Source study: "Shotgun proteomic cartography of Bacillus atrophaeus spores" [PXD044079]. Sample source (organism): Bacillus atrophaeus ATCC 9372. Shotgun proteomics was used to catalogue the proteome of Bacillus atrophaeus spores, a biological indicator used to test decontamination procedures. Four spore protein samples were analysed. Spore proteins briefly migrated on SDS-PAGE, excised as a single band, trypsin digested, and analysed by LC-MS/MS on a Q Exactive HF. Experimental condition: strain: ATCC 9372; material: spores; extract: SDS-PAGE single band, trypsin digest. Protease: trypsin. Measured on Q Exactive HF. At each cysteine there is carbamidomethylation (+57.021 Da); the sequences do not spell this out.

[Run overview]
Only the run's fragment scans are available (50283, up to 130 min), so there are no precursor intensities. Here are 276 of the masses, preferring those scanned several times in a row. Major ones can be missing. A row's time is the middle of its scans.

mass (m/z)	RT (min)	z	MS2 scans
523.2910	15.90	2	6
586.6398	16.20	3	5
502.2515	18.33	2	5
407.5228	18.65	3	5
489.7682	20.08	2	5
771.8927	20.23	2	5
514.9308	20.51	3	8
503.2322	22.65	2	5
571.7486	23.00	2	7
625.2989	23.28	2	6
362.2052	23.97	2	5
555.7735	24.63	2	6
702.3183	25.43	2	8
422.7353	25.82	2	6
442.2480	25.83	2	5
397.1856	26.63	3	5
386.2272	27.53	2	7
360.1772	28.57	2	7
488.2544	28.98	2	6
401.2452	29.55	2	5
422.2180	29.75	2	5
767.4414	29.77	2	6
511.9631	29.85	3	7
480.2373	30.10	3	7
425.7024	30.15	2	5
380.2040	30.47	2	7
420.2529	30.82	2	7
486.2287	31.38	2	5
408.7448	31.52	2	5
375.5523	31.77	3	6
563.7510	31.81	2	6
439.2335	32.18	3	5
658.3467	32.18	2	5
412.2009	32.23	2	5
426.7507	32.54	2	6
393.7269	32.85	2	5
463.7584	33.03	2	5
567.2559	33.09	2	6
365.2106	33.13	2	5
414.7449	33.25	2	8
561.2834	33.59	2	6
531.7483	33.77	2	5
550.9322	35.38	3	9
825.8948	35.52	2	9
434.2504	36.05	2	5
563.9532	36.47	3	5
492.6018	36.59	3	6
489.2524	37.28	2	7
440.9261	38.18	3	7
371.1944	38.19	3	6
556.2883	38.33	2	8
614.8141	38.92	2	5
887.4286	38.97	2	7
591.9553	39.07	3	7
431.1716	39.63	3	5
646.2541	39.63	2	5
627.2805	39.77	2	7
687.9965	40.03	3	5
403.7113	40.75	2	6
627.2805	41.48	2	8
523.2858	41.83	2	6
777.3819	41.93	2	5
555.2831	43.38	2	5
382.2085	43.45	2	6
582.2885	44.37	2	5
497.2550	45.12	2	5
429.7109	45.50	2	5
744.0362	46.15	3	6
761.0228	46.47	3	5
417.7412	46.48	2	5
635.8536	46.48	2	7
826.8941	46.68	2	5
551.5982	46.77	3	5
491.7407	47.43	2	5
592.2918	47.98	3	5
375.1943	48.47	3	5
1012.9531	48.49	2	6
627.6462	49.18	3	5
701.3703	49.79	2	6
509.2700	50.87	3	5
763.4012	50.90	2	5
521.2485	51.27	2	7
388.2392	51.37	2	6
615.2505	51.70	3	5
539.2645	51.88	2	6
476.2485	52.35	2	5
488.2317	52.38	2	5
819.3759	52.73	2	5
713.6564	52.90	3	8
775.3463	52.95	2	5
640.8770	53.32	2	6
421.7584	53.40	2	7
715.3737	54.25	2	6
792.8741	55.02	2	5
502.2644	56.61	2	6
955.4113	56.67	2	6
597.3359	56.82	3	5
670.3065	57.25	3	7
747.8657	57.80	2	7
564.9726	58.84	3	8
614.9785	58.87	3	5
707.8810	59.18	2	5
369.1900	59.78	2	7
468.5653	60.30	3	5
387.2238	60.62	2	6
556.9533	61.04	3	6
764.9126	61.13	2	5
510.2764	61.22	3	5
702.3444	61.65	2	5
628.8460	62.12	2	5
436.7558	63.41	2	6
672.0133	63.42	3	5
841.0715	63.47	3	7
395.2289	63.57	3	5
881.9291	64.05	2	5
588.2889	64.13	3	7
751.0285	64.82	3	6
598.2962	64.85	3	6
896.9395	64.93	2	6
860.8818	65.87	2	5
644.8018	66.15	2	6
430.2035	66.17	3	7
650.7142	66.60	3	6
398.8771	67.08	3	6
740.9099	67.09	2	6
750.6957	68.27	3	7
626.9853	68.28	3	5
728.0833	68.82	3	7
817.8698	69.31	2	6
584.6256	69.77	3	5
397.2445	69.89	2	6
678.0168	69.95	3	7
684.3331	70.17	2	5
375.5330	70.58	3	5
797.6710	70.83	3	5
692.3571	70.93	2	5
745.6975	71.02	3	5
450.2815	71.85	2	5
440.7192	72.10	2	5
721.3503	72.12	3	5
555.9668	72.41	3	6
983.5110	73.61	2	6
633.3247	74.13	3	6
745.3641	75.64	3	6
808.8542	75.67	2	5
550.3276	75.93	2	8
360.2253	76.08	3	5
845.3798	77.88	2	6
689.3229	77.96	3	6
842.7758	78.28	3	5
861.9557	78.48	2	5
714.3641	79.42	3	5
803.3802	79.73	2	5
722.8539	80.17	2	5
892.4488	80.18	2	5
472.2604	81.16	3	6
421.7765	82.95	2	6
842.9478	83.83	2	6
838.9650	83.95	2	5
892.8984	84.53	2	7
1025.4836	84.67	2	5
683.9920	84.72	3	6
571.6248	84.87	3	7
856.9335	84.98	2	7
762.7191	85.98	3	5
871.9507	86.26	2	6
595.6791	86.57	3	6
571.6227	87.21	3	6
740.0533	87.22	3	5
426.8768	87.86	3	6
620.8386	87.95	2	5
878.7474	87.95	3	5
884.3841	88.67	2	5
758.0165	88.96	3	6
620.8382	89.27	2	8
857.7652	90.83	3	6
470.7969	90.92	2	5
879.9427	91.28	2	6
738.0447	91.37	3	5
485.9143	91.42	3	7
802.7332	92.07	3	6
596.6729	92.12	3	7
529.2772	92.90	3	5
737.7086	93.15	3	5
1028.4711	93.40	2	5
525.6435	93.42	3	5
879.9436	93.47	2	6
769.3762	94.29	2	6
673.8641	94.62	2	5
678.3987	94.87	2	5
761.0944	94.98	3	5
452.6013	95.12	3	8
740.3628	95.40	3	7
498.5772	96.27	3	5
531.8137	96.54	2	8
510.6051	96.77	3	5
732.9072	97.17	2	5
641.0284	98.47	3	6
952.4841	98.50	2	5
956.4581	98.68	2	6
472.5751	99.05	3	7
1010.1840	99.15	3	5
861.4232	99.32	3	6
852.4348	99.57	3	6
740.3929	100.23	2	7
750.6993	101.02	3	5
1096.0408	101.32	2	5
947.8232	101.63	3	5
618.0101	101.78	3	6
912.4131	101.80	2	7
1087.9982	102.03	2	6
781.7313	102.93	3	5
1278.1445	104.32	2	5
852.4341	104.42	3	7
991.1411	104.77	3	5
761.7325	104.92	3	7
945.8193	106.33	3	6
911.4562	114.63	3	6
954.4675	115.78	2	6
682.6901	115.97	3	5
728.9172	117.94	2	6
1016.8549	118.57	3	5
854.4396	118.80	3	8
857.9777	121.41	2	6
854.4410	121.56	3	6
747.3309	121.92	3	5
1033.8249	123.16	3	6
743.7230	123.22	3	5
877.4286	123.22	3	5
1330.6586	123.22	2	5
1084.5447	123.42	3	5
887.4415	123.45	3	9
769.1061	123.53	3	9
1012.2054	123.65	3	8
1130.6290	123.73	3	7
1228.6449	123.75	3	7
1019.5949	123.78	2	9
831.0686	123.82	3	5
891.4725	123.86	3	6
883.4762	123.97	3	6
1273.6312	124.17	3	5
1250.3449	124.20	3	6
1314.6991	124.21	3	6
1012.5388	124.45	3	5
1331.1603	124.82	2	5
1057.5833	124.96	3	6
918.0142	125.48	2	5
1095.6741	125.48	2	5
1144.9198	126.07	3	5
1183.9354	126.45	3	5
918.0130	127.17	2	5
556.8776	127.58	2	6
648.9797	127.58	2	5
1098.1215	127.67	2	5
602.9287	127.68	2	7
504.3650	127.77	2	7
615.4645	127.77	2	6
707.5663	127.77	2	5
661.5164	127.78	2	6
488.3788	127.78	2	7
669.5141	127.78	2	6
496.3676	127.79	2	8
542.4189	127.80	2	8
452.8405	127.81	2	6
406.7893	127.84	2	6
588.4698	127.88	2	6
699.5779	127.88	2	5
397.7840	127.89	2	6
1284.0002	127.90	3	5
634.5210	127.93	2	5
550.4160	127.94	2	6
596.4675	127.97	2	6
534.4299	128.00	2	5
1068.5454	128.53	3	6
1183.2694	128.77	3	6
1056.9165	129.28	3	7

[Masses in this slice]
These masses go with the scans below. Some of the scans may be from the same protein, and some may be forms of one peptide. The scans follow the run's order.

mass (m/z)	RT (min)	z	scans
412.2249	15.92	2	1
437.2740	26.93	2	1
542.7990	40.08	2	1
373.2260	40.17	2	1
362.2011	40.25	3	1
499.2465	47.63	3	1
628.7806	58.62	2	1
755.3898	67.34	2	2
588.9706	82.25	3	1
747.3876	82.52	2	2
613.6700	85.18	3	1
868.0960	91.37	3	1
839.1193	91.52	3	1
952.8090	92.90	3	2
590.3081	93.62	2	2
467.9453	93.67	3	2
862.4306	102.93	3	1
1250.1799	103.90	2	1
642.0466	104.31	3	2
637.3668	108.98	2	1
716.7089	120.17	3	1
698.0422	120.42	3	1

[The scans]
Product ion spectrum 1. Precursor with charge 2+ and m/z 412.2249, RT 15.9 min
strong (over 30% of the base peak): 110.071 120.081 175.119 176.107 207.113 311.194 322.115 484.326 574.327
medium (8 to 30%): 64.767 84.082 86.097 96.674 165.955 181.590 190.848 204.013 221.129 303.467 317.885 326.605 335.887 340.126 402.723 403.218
Best candidate: SDHPLVR (95%)
Peak assignments: 86.097 is L/I immonium, 110.071 is H immonium, 175.119 is y(1), 311.194 is y(5)^2, 322.115 is b(3)-H2O, 340.126 is b(3), 403.218 is parent-H2O^2, 484.326 is y(4)

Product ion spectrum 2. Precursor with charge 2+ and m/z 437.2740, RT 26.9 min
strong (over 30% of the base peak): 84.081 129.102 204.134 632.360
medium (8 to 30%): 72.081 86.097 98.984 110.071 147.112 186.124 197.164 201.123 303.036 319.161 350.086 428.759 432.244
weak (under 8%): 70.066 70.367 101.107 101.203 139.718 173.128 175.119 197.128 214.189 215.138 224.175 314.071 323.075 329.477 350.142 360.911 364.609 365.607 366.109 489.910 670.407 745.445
Best candidate: KITVIDGK (99%)
Peak assignments: 72.081 is V immonium, 84.081 is K-NH3 immonium, 86.097 is L/I immonium, 101.107 is a(1), 129.102 is y(1)-H2O, 147.112 is y(1), 186.124 is y(2)-H2O, 204.134 is y(2), 214.189 is a(2), 224.175 is b(2)-H2O, 319.161 is y(3), 428.759 is parent-NH3^2, 432.244 is y(4), 632.360 is y(6), 670.407 is b(6), 745.445 is y(7)

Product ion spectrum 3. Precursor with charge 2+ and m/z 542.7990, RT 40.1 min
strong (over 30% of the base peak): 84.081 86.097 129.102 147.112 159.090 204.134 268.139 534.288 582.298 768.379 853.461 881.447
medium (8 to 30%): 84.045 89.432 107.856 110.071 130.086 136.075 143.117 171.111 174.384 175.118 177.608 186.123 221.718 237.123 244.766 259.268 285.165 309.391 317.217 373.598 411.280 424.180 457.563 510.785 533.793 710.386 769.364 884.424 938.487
Best candidate: QRPAEWLGK (99%)
Peak assignments: 84.045 is E-H2O immonium, 84.081 is K-NH3 immonium, 86.097 is L/I immonium, 129.102 is y(1)-H2O, 130.086 is y(1)-NH3, 143.117 is int(LG-CO), 147.112 is y(1), 159.090 is W immonium, 171.111 is int(LG), 186.123 is y(2)-H2O, 204.134 is y(2), 268.139 is b(2)-NH3, 285.165 is b(2), 317.217 is y(3), 533.793 is parent-H2O^2, 534.288 is parent-NH3^2, 582.298 is b(5), 768.379 is b(6), 938.487 is b(8)

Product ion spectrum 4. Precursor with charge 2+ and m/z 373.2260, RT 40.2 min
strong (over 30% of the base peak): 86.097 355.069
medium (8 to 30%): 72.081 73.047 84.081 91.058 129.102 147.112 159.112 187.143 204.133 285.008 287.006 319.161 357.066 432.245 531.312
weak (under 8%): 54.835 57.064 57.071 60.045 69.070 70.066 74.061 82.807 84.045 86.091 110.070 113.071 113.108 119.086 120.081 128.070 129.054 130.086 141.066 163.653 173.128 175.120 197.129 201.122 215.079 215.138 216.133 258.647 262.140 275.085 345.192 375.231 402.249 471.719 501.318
Compared with scan 2, the neutral mass is about 128.10 Da lighter. Shared peaks include scan 2's y(1), y(2), y(3) and y(4).
Best candidate: ITVIDGK (99%)
Peak assignments: 72.081 is V immonium, 74.061 is T immonium, 84.081 is K-NH3 immonium, 86.097 is L/I immonium, 129.102 is y(1)-H2O, 130.086 is y(1)-NH3, 147.112 is y(1), 173.128 is int(TV-CO), 187.143 is a(2), 197.129 is b(2)-H2O, 201.122 is int(TV), 204.133 is y(2), 215.138 is b(2), 319.161 is y(3), 432.245 is y(4), 531.312 is y(5)

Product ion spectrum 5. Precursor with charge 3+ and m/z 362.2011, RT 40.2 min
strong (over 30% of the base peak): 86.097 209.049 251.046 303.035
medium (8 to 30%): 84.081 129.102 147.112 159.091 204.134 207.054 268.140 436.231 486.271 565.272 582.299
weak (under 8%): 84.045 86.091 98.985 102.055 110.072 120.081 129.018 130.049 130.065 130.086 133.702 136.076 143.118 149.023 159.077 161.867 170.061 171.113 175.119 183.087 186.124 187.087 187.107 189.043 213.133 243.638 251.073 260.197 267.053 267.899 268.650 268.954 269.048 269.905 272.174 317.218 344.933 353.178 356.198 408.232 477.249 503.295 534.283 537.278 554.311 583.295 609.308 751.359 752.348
Same neutral mass as scan 3, at another charge and at about the same time. Recurring here: that scan's b(5), y(1), y(2) and y(3).
Best candidate: QRPAEWLGK (99%)
Peak assignments: 84.045 is E-H2O immonium, 84.081 is K-NH3 immonium, 86.097 is L/I immonium, 102.055 is E immonium, 129.102 is y(1)-H2O, 130.086 is y(1)-NH3, 147.112 is y(1), 159.091 is W immonium, 186.124 is y(2)-H2O, 187.107 is y(2)-NH3, 204.134 is y(2), 243.638 is y(4)-NH3^2, 268.140 is b(2)-NH3, 317.218 is y(3), 356.198 is parent-H2O^3, 436.231 is b(4)-NH3, 486.271 is y(4)-NH3, 503.295 is y(4), 565.272 is b(5)-NH3, 582.299 is b(5), 751.359 is b(6)-NH3

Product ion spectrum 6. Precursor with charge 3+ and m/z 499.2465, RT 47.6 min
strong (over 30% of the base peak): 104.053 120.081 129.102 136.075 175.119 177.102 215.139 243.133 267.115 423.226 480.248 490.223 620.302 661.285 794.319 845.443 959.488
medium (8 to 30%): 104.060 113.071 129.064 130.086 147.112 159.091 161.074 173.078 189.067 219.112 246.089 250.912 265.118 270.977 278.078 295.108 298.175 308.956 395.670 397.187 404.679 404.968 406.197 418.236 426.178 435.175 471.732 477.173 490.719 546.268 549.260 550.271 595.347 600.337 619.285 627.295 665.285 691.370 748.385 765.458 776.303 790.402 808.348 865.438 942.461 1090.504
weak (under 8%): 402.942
Best candidate: LEYMNPGSSVKDR (99%)
Peak assignments: 104.053 is M immonium, 136.075 is Y immonium, 175.119 is y(1), 215.139 is a(2), 243.133 is b(2), 246.089 is int(MN), 267.115 is int(YM-CO), 295.108 is int(YM), 406.197 is b(3), 418.236 is y(3), 423.226 is y(8)^2, 471.732 is y(9)-NH3^2, 480.248 is y(9)^2, 627.295 is y(11)^2, 691.370 is y(6), 748.385 is y(7), 845.443 is y(8), 942.461 is y(9)-NH3, 959.488 is y(9)

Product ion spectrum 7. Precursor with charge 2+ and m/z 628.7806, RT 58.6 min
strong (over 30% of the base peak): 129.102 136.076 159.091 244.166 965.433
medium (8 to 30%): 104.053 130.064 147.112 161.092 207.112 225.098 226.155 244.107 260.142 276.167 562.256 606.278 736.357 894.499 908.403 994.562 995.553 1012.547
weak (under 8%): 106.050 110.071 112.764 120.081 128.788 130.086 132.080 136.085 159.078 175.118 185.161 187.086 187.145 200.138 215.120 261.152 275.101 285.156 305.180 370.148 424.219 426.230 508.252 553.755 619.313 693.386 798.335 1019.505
Best candidate: no confident match

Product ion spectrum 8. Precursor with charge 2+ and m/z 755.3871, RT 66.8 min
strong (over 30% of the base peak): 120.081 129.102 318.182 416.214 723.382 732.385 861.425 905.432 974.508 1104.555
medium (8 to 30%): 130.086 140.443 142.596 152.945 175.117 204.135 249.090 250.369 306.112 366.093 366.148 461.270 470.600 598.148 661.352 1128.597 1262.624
Best candidate: IGFAM(+15.99)IEAAEKEGK (99%)
Peak assignments: 120.081 is F immonium, 129.102 is y(1)-H2O, 130.086 is y(1)-NH3, 204.135 is y(2), 318.182 is b(3), 366.148 is int(FAM(+15.99)), 461.270 is y(4), 661.352 is y(6), 723.382 is parent-CH4SO^2, 732.385 is y(7), 861.425 is y(8), 974.508 is y(9)

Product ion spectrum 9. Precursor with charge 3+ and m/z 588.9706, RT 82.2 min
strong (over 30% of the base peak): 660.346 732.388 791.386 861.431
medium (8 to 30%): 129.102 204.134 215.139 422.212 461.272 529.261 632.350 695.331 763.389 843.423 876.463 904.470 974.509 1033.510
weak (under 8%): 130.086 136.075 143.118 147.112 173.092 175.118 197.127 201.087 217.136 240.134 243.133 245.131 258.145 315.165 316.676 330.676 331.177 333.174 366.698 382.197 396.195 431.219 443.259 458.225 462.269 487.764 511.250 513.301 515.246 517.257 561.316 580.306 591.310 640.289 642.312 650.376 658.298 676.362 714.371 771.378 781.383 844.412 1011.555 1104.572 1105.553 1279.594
Compared with scan 8, the neutral mass is about 255.13 Da heavier. The peaks in common include scan 8's y(2), y(4), y(7), y(8) and y(9).
Best candidate: DRIGFAMIEAAEKEGK (99%)
Peak assignments: 129.102 is y(1)-H2O, 130.086 is y(1)-NH3, 147.112 is y(1), 173.092 is int(EA-CO), 201.087 is int(EA), 204.134 is y(2), 215.139 is int(IE-CO), 217.136 is int(MI-CO), 240.134 is int(EK-H2O), 243.133 is int(IE), 245.131 is int(MI), 258.145 is int(EK), 315.165 is y(3)-H2O, 330.676 is b(6)^2, 331.177 is y(6)^2, 333.174 is y(3), 366.698 is y(7)^2, 396.195 is b(7)^2, 422.212 is y(8)-H2O^2, 431.219 is y(8)^2, 443.259 is y(4)-H2O, 458.225 is int(AEKE), 461.272 is y(4), 487.764 is y(9)^2, 517.257 is b(9)^2, 632.350 is a(6), 660.346 is b(6), 714.371 is y(7)-H2O, 732.388 is y(7), 763.389 is a(7), 781.383 is b(14)^2, 791.386 is b(7), 843.423 is y(8)-H2O, 844.412 is y(8)-NH3, 861.431 is y(8), 904.470 is b(8), 974.509 is y(9), 1033.510 is b(9), 1105.553 is y(10)

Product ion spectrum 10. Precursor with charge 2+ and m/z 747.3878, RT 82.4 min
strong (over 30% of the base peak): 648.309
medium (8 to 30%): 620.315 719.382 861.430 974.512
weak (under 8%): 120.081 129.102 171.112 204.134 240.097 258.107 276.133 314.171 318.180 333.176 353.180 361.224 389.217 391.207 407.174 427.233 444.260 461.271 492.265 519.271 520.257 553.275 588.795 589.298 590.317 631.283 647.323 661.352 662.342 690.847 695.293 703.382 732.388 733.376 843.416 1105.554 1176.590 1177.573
Relative to scan 8, the neutral mass is about 16.00 Da lighter. Shared peaks include that scan's b(3), y(2), y(4), y(6), y(7), y(8) and y(9).
Best candidate: IGFAMIEAAEKEGK (99%)
Peak assignments: 120.081 is F immonium, 129.102 is y(1)-H2O, 171.112 is b(2), 204.134 is y(2), 276.133 is int(GFA), 314.171 is int(IEA), 318.180 is b(3), 333.176 is y(3), 361.224 is a(4), 389.217 is b(4), 407.174 is int(GFAM), 461.271 is y(4), 492.265 is a(5), 520.257 is b(5), 553.275 is y(10)^2, 588.795 is y(11)^2, 589.298 is y(11)^2+i, 590.317 is y(5), 661.352 is y(6), 690.847 is y(13)^2, 732.388 is y(7), 843.416 is y(8)-H2O, 861.430 is y(8), 974.512 is y(9), 1105.554 is y(10), 1176.590 is y(11)

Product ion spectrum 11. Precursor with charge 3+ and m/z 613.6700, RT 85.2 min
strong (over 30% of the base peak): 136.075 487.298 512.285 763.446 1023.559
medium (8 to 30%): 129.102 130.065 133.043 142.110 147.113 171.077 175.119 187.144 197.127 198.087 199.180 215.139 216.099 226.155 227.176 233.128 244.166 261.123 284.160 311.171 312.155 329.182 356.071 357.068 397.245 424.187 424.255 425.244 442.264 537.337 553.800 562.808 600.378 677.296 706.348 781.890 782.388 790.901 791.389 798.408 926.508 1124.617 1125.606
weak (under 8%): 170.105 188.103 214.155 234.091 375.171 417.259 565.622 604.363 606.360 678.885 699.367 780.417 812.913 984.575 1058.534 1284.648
Best candidate: QSIIICTPYYIPSKR (90%)
Peak assignments: 133.043 is C(cam) immonium, 136.075 is Y immonium, 175.119 is y(1), 188.103 is a(2), 198.087 is b(2)-H2O, 199.180 is int(II-CO), 216.099 is b(2), 227.176 is int(II), 233.128 is int(PY-CO), 261.123 is int(PY), 311.171 is b(3)-H2O, 312.155 is b(3)-NH3, 329.182 is b(3), 375.171 is int(ICT), 424.187 is int(PYY), 424.255 is b(4)-H2O, 425.244 is b(4)-NH3, 442.264 is b(4), 487.298 is y(4), 512.285 is y(8)^2, 537.337 is b(5)-H2O, 553.800 is y(9)-H2O^2, 562.808 is y(9)^2, 600.378 is y(5), 699.367 is y(11)^2, 763.446 is y(6), 926.508 is y(7), 1023.559 is y(8), 1058.534 is b(9)-H2O, 1124.617 is y(9), 1284.648 is y(10)

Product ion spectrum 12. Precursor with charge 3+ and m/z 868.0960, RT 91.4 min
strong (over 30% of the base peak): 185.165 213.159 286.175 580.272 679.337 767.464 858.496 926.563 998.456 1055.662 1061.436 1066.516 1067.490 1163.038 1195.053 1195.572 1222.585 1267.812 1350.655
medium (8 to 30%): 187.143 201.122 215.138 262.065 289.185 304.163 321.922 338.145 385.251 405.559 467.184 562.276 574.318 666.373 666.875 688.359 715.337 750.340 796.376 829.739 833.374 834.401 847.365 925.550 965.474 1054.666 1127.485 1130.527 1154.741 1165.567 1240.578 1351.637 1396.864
Best candidate: LVEENSADVYLKLEYM(+15.99)NPGSSVK picked at isotope +1 (85%)
Peak assignments: 185.165 is a(2), 213.159 is b(2), 574.318 is y(6), 688.359 is y(7), 965.474 is y(17)^2, 998.456 is y(9), 1127.485 is y(10), 1130.527 is y(20)^2, 1195.053 is y(21)^2, 1222.585 is y(11)-H2O, 1240.578 is y(11), 1350.655 is y(12)-H2O, 1351.637 is y(12)-NH3

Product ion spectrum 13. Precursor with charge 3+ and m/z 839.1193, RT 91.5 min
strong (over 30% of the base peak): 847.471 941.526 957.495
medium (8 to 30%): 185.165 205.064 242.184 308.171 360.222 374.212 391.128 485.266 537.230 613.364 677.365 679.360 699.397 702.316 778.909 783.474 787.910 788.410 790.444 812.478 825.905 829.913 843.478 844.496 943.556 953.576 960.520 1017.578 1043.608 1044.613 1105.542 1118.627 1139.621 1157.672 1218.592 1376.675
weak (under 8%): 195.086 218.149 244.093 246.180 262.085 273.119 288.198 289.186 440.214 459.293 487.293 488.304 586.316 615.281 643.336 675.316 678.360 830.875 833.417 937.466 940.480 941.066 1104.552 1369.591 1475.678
Best candidate: LKAGDTIIEPTSGNTGIGLAM(+15.99)VAAAK (99%)
Peak assignments: 218.149 is y(2), 242.184 is b(2), 244.093 is int(AGD), 273.119 is int(GNT), 289.186 is y(3), 360.222 is y(4), 459.293 is y(5), 485.266 is b(5), 586.316 is b(6), 613.364 is y(7)-CH4SO, 677.365 is y(7), 699.397 is b(7), 778.909 is y(17)-H2O^2, 783.474 is y(9)-CH4SO, 787.910 is y(17)^2, 788.410 is y(17)^2+i, 790.444 is y(8), 812.478 is b(8), 847.471 is y(9), 941.526 is b(9), 953.576 is y(11)-CH4SO, 1017.578 is y(11), 1118.627 is y(12), 1139.621 is b(11)

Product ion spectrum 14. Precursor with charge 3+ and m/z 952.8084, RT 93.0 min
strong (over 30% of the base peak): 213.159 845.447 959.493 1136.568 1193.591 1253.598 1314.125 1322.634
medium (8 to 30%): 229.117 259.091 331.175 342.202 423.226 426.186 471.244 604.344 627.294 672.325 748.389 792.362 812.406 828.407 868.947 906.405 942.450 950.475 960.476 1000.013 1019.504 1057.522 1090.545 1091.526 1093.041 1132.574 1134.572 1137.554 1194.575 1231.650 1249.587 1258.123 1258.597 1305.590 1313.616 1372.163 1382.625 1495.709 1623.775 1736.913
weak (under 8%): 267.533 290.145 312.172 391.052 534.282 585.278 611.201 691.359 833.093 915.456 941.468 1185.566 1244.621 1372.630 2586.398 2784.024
Compared with scan 6, this peptide measures about 1360.69 Da heavier. Shared peaks include that scan's y(7), y(8), y(8)^2, y(9) and y(11)^2.
Best candidate: LVEENSADVYLKLEYMNPGSSVKDR (99%)
Peak assignments: 213.159 is b(2), 229.117 is int(VE), 259.091 is int(EE), 290.145 is y(2), 342.202 is b(3), 423.226 is y(8)^2, 471.244 is b(4), 585.278 is b(5), 604.344 is y(5), 627.294 is y(11)^2, 672.325 is b(6), 748.389 is y(7), 812.406 is y(14)^2, 828.407 is y(8)-NH3, 845.447 is y(8), 868.947 is y(15)^2, 941.468 is y(9)-H2O, 942.450 is y(9)-NH3, 950.475 is y(16)^2, 959.493 is y(9), 1000.013 is y(17)^2, 1057.522 is y(18)^2, 1090.545 is y(10), 1093.041 is y(19)^2, 1136.568 is y(20)^2, 1193.591 is y(21)^2, 1249.587 is y(22)-NH3^2, 1253.598 is y(11), 1258.123 is y(22)^2, 1313.616 is y(23)-H2O^2, 1314.125 is y(23)-NH3^2, 1322.634 is y(23)^2, 1372.163 is y(24)^2, 1382.625 is y(12), 1495.709 is y(13), 1736.913 is y(15)

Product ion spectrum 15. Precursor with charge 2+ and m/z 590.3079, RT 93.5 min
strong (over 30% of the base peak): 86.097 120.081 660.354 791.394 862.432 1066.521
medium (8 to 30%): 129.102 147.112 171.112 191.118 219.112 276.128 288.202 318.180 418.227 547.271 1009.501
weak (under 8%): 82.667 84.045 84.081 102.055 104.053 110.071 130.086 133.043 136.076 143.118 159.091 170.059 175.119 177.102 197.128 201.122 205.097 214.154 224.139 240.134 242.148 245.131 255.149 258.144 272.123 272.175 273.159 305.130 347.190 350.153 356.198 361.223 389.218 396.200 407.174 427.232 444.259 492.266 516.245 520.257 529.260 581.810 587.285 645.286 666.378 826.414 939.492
Compared with scan 10, the neutral mass is about 314.16 Da lighter. The peaks in common include that scan's b(2), b(3), b(4) and b(5). Shifted by that mass: scan 10's y(4) to 147.112 (y(1) here), y(6) to 347.190 (y(3) here), y(7) to 418.227 (y(4) here), y(8) to 547.271 (y(5) here), y(9) to 660.354 (y(6) here).
Best candidate: IGFAMIEAAEK (99%)
Peak assignments: 84.045 is E-H2O immonium, 84.081 is K-NH3 immonium, 86.097 is L/I immonium, 102.055 is E immonium, 104.053 is M immonium, 120.081 is F immonium, 129.102 is y(1)-H2O, 130.086 is y(1)-NH3, 143.118 is a(2), 147.112 is y(1), 171.112 is b(2), 177.102 is int(GF-CO), 191.118 is int(FA-CO), 205.097 is int(GF), 219.112 is int(FA), 245.131 is int(MI), 258.144 is y(2)-H2O, 272.123 is int(EAA), 318.180 is b(3), 347.190 is y(3), 350.153 is int(FAM), 361.223 is a(4), 389.218 is b(4), 396.200 is y(7)^2, 407.174 is int(GFAM), 418.227 is y(4), 492.266 is a(5), 520.257 is b(5), 529.260 is y(5)-H2O, 547.271 is y(5), 660.354 is y(6), 791.394 is y(7), 862.432 is y(8), 1009.501 is y(9), 1066.521 is y(10)

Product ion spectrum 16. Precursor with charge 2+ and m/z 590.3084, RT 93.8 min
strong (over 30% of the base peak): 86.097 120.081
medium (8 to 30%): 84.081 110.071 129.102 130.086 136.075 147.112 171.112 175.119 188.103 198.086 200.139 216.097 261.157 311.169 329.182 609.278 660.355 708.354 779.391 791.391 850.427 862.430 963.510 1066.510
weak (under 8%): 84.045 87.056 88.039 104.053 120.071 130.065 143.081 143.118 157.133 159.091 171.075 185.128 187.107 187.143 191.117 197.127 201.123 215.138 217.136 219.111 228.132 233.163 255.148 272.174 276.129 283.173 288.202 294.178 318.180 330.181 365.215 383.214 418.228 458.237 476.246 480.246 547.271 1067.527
The same precursor as scan 15 and at about the same time. The peaks in common include scan 15's b(3), y(1), y(4), y(5), y(6), y(7), y(8) and y(10).
Best candidate: IGFAMIEAAEK (98%)
Peak assignments: 84.045 is E-H2O immonium, 84.081 is K-NH3 immonium, 86.097 is L/I immonium, 104.053 is M immonium, 120.081 is F immonium, 129.102 is y(1)-H2O, 130.086 is y(1)-NH3, 143.081 is int(AA), 143.118 is a(2), 147.112 is y(1), 171.112 is b(2), 191.117 is int(FA-CO), 219.111 is int(FA), 318.180 is b(3), 329.182 is y(3)-H2O, 418.228 is y(4), 547.271 is y(5), 660.355 is y(6), 791.391 is y(7), 862.430 is y(8), 1066.510 is y(10)
Probably co-isolated: NTLAAVEDAFK [z=2] - 216.097 is b(2), 294.178 is y(2), 365.215 is y(3), 480.246 is y(4), 708.354 is y(6), 779.391 is y(7), 850.427 is y(8), 963.510 is y(9)

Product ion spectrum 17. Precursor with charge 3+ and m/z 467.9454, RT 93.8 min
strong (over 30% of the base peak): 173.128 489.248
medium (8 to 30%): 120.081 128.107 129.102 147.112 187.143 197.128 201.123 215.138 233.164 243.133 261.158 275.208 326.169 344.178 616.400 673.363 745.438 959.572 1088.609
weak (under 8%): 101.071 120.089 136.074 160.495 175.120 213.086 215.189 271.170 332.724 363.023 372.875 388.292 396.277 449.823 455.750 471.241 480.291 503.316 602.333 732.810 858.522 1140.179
Best candidate: TVLETIELDIKK (99%)
Peak assignments: 129.102 is y(1)-H2O, 147.112 is y(1), 173.128 is a(2), 187.143 is int(TI-CO), 197.128 is int(TI-H2O), 201.123 is b(2), 215.138 is int(TI), 243.133 is int(LE), 275.208 is y(2), 326.169 is int(LET-H2O), 344.178 is int(LET), 388.292 is y(3), 471.241 is int(IELD), 480.291 is y(8)^2, 503.316 is y(4), 616.400 is y(5), 745.438 is y(6), 858.522 is y(7), 959.572 is y(8), 1088.609 is y(9)

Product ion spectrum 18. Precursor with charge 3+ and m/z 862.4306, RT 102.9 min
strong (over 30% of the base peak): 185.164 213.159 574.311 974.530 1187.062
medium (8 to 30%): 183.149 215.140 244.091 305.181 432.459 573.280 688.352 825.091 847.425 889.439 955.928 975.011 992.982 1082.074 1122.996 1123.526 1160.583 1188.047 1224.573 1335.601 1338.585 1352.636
Compared with scan 14, this peptide measures about 271.13 Da lighter. The peaks in common include scan 14's b(2). Shifted by that mass: scan 14's y(8) to 574.311 (y(6) here), y(9) to 688.352 (y(7) here), y(13) to 1224.573 (y(11) here).
Best candidate: LVEENSADVYLKLEYMNPGSSVK (60%)
Peak assignments: 185.164 is a(2), 213.159 is b(2), 574.311 is y(6), 688.352 is y(7), 1224.573 is y(11)

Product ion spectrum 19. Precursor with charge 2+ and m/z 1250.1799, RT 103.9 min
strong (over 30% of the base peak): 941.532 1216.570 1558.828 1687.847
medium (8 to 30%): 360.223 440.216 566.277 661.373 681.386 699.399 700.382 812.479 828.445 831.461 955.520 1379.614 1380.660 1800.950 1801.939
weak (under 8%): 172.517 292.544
Against scan 13, this peptide measures about 15.99 Da lighter. Recurring here: that scan's b(7), b(8), b(9) and y(4). Moved by the same mass: that scan's y(7) to 661.373, y(9) to 831.461.
Best candidate: LKAGDTIIEPTSGNTGIGLAMVAAAK (90%)
Peak assignments: 360.223 is y(4), 661.373 is y(7), 681.386 is b(7)-H2O, 699.399 is b(7), 812.479 is b(8), 831.461 is y(9), 941.532 is b(9), 955.520 is b(20)^2, 1558.828 is y(17), 1687.847 is y(18), 1800.950 is y(19), 1801.939 is y(19)+i

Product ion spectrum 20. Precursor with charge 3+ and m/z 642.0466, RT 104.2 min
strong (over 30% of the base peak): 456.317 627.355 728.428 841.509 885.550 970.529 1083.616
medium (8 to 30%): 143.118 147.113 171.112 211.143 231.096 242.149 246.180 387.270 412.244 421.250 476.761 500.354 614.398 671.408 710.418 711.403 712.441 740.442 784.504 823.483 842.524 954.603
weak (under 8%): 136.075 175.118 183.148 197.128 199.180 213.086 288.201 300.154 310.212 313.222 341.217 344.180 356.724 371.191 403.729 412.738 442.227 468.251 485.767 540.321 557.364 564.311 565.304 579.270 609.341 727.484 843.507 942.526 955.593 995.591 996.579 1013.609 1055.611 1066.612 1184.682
Best candidate: VRVANSITELIGNTPIVK (99%)
Peak assignments: 147.113 is y(1), 183.148 is int(PI-CO), 211.143 is int(PI), 213.086 is int(TE-H2O), 231.096 is int(TE), 246.180 is y(2), 310.212 is int(PIV), 344.180 is int(ITE), 412.244 is b(8)-H2O^2, 412.738 is b(8)-NH3^2, 421.250 is b(8)^2, 456.317 is y(4), 476.761 is b(9)-H2O^2, 485.767 is b(9)^2, 540.321 is b(5), 557.364 is y(5), 609.341 is b(6)-H2O, 627.355 is b(6), 671.408 is y(6), 710.418 is y(7)-H2O, 711.403 is y(7)-NH3, 712.441 is a(7), 728.428 is y(7), 740.442 is b(7), 823.483 is b(8)-H2O, 841.509 is y(8), 954.603 is y(9), 970.529 is b(9), 1055.611 is a(10), 1066.612 is y(10)-NH3, 1083.616 is b(10), 1184.682 is y(11)
Probably co-isolated: VAAVEAEGDAQTGINIVLR [z=3] - 171.112 is b(2), 175.118 is y(1), 242.149 is b(3), 288.201 is y(2), 341.217 is b(4), 387.270 is y(3), 500.354 is y(4), 614.398 is y(5), 727.484 is y(6), 784.504 is y(7), 885.550 is y(8), 1013.609 is y(9)

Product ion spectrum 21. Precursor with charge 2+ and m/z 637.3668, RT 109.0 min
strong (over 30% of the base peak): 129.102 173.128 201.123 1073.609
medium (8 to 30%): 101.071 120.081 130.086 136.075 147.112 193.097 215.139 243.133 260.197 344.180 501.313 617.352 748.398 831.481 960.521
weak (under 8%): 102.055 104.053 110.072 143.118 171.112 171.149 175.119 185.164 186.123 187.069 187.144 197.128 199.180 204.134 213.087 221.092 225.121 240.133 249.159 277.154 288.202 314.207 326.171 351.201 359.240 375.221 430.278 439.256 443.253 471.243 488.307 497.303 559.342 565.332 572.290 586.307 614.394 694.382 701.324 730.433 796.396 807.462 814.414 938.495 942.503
Relative to scan 17, this peptide measures about 128.10 Da lighter. Shared peaks include that scan's b(2) and y(1). Shifted by that mass: scan 17's y(3) to 260.197 (y(2) here), y(4) to 375.221 (y(3) here), y(5) to 488.307 (y(4) here), y(6) to 617.352 (y(5) here), y(7) to 730.433 (y(6) here).
Best candidate: TVLETIELDIK (99%)
Peak assignments: 102.055 is E immonium, 129.102 is y(1)-H2O, 130.086 is y(1)-NH3, 147.112 is y(1), 173.128 is a(2), 187.144 is int(TI-CO), 197.128 is int(TI-H2O), 201.123 is b(2), 215.139 is int(TI), 225.121 is int(LE-H2O), 243.133 is int(LE), 260.197 is y(2), 314.207 is b(3), 326.171 is int(LET-H2O), 344.180 is int(LET), 375.221 is y(3), 443.253 is b(4), 471.243 is int(IELD), 488.307 is y(4), 617.352 is y(5), 730.433 is y(6), 831.481 is y(7), 942.503 is y(8)-H2O, 960.521 is y(8), 1073.609 is y(9)

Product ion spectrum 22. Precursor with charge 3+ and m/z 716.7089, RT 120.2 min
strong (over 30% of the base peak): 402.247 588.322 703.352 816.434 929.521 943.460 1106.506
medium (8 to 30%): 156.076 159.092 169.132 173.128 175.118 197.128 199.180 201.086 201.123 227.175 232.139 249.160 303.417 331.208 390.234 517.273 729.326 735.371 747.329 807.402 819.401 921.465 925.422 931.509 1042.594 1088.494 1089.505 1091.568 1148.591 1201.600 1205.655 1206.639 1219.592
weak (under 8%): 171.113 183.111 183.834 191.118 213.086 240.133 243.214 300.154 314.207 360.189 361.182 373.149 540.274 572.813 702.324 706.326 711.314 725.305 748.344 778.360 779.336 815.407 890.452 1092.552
Best candidate: EKAETGMPVYLLLDWAVGR (99%)
Peak assignments: 159.092 is W immonium, 169.132 is int(PV-CO), 171.113 is int(AV), 175.118 is y(1), 197.128 is int(PV), 199.180 is int(LL-CO), 201.086 is int(AE), 227.175 is int(LL), 232.139 is y(2), 240.133 is b(2)-H2O, 331.208 is y(3), 360.189 is int(PVY), 373.149 is int(DWA), 390.234 is int(YLL), 402.247 is y(4), 588.322 is y(5), 703.352 is y(6), 729.326 is b(7)-H2O, 747.329 is b(7), 816.434 is y(7), 929.521 is y(8), 943.460 is b(9), 1042.594 is y(9), 1088.494 is b(10)-H2O, 1089.505 is b(10)-NH3, 1106.506 is b(10), 1201.600 is b(11)-H2O, 1205.655 is y(10), 1219.592 is b(11)

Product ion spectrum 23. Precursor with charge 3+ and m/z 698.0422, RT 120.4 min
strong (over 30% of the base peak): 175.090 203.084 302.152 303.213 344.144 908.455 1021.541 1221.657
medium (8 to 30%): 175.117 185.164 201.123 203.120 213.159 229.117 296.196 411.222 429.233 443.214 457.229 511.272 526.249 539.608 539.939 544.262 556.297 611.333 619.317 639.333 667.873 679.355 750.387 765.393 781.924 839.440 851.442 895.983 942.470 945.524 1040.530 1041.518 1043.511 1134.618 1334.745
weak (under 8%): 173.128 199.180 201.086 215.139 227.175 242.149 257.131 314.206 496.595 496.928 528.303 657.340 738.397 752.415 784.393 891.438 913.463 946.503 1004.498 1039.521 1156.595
Best candidate: AMVIDDIISIIGTANFDKR (99%)
Peak assignments: 173.128 is int(IS-CO), 175.090 is a(2), 175.117 is y(1), 185.164 is int(VI-CO), 199.180 is int(II-CO), 201.123 is int(IS), 203.084 is b(2), 213.159 is int(VI), 227.175 is int(II), 229.117 is int(ID), 296.196 is int(IIS-H2O), 302.152 is b(3), 303.213 is y(2), 314.206 is int(IIS), 344.144 is int(IDD), 429.233 is int(DIIS), 443.214 is int(VIDD), 457.229 is int(IDDI), 511.272 is y(9)^2, 611.333 is y(11)^2, 667.873 is y(12)^2, 679.355 is y(5), 750.387 is y(6), 781.924 is y(14)^2, 839.440 is y(15)^2, 851.442 is y(7), 891.438 is y(8)-NH3, 895.983 is y(16)^2, 908.455 is y(8), 945.524 is y(17)^2, 1021.541 is y(9), 1134.618 is y(10), 1221.657 is y(11), 1334.745 is y(12)

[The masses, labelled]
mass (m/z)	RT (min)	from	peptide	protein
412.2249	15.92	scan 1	SDHPLVR	Cardiolipin synthase (A0ABM5M1Y3)
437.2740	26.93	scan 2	KITVIDGK	Cardiolipin synthase (A0ABM5M1Y3)
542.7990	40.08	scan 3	QRPAEWLGK	Cardiolipin synthase (A0ABM5M1Y3)
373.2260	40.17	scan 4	ITVIDGK	Cardiolipin synthase (A0ABM5M1Y3)
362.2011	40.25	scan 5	QRPAEWLGK	Cardiolipin synthase (A0ABM5M1Y3)
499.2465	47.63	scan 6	LEYMNPGSSVKDR	Cysteine synthase (A0ABN3ZKM5)
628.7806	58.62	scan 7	unknown	-
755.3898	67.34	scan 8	IGFAM(+15.99)IEAAEKEGK	Cysteine synthase (A0ABN3ZKM5)
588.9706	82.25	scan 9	DRIGFAMIEAAEKEGK	Cysteine synthase (A0ABN3ZKM5)
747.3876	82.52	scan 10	IGFAMIEAAEKEGK	Cysteine synthase (A0ABN3ZKM5)
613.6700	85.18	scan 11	QSIIICTPYYIPSKR	Cardiolipin synthase (A0ABM5M1Y3)
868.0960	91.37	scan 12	LVEENSADVYLKLEYM(+15.99)NPGSSVK picked at isotope +1	Cysteine synthase (A0ABN3ZKM5)
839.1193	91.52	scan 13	LKAGDTIIEPTSGNTGIGLAM(+15.99)VAAAK	Cysteine synthase (A0ABN3ZKM5)
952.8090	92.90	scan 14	LVEENSADVYLKLEYMNPGSSVKDR	Cysteine synthase (A0ABN3ZKM5)
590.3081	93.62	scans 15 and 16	IGFAMIEAAEK	Cysteine synthase (A0ABN3ZKM5)
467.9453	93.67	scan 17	TVLETIELDIKK	Cardiolipin synthase (A0ABM5M1Y3)
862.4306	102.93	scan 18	LVEENSADVYLKLEYMNPGSSVK (uncertain)	Cysteine synthase (A0ABN3ZKM5), if the peptide is right
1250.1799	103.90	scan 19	LKAGDTIIEPTSGNTGIGLAMVAAAK	Cysteine synthase (A0ABN3ZKM5)
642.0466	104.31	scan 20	VRVANSITELIGNTPIVK	Cysteine synthase (A0ABN3ZKM5)
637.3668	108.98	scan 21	TVLETIELDIK	Cardiolipin synthase (A0ABM5M1Y3)
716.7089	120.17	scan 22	EKAETGMPVYLLLDWAVGR	Cardiolipin synthase (A0ABM5M1Y3)
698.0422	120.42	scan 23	AMVIDDIISIIGTANFDKR	Cardiolipin synthase (A0ABM5M1Y3)

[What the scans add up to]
- Scans 1, 2, 3, 4, 5, 11, 17, 21, 22 and 23: 9 peptides of Cardiolipin synthase (BATR1942_16555, A0ABM5M1Y3). These scans cover residues 91-109, 148-155, 248-262, 285-291, 320-338, 358-369 and 385-393 of its 399 residues.
- Scans 6, 8, 9, 10, 12, 13, 14, 15, 16, 19 and 20: 8 peptides of Cysteine synthase (BATR1942_18975, A0ABN3ZKM5). These scans cover residues 2-19 and 23-87 of its 308 residues. Scan 18 may belong here too.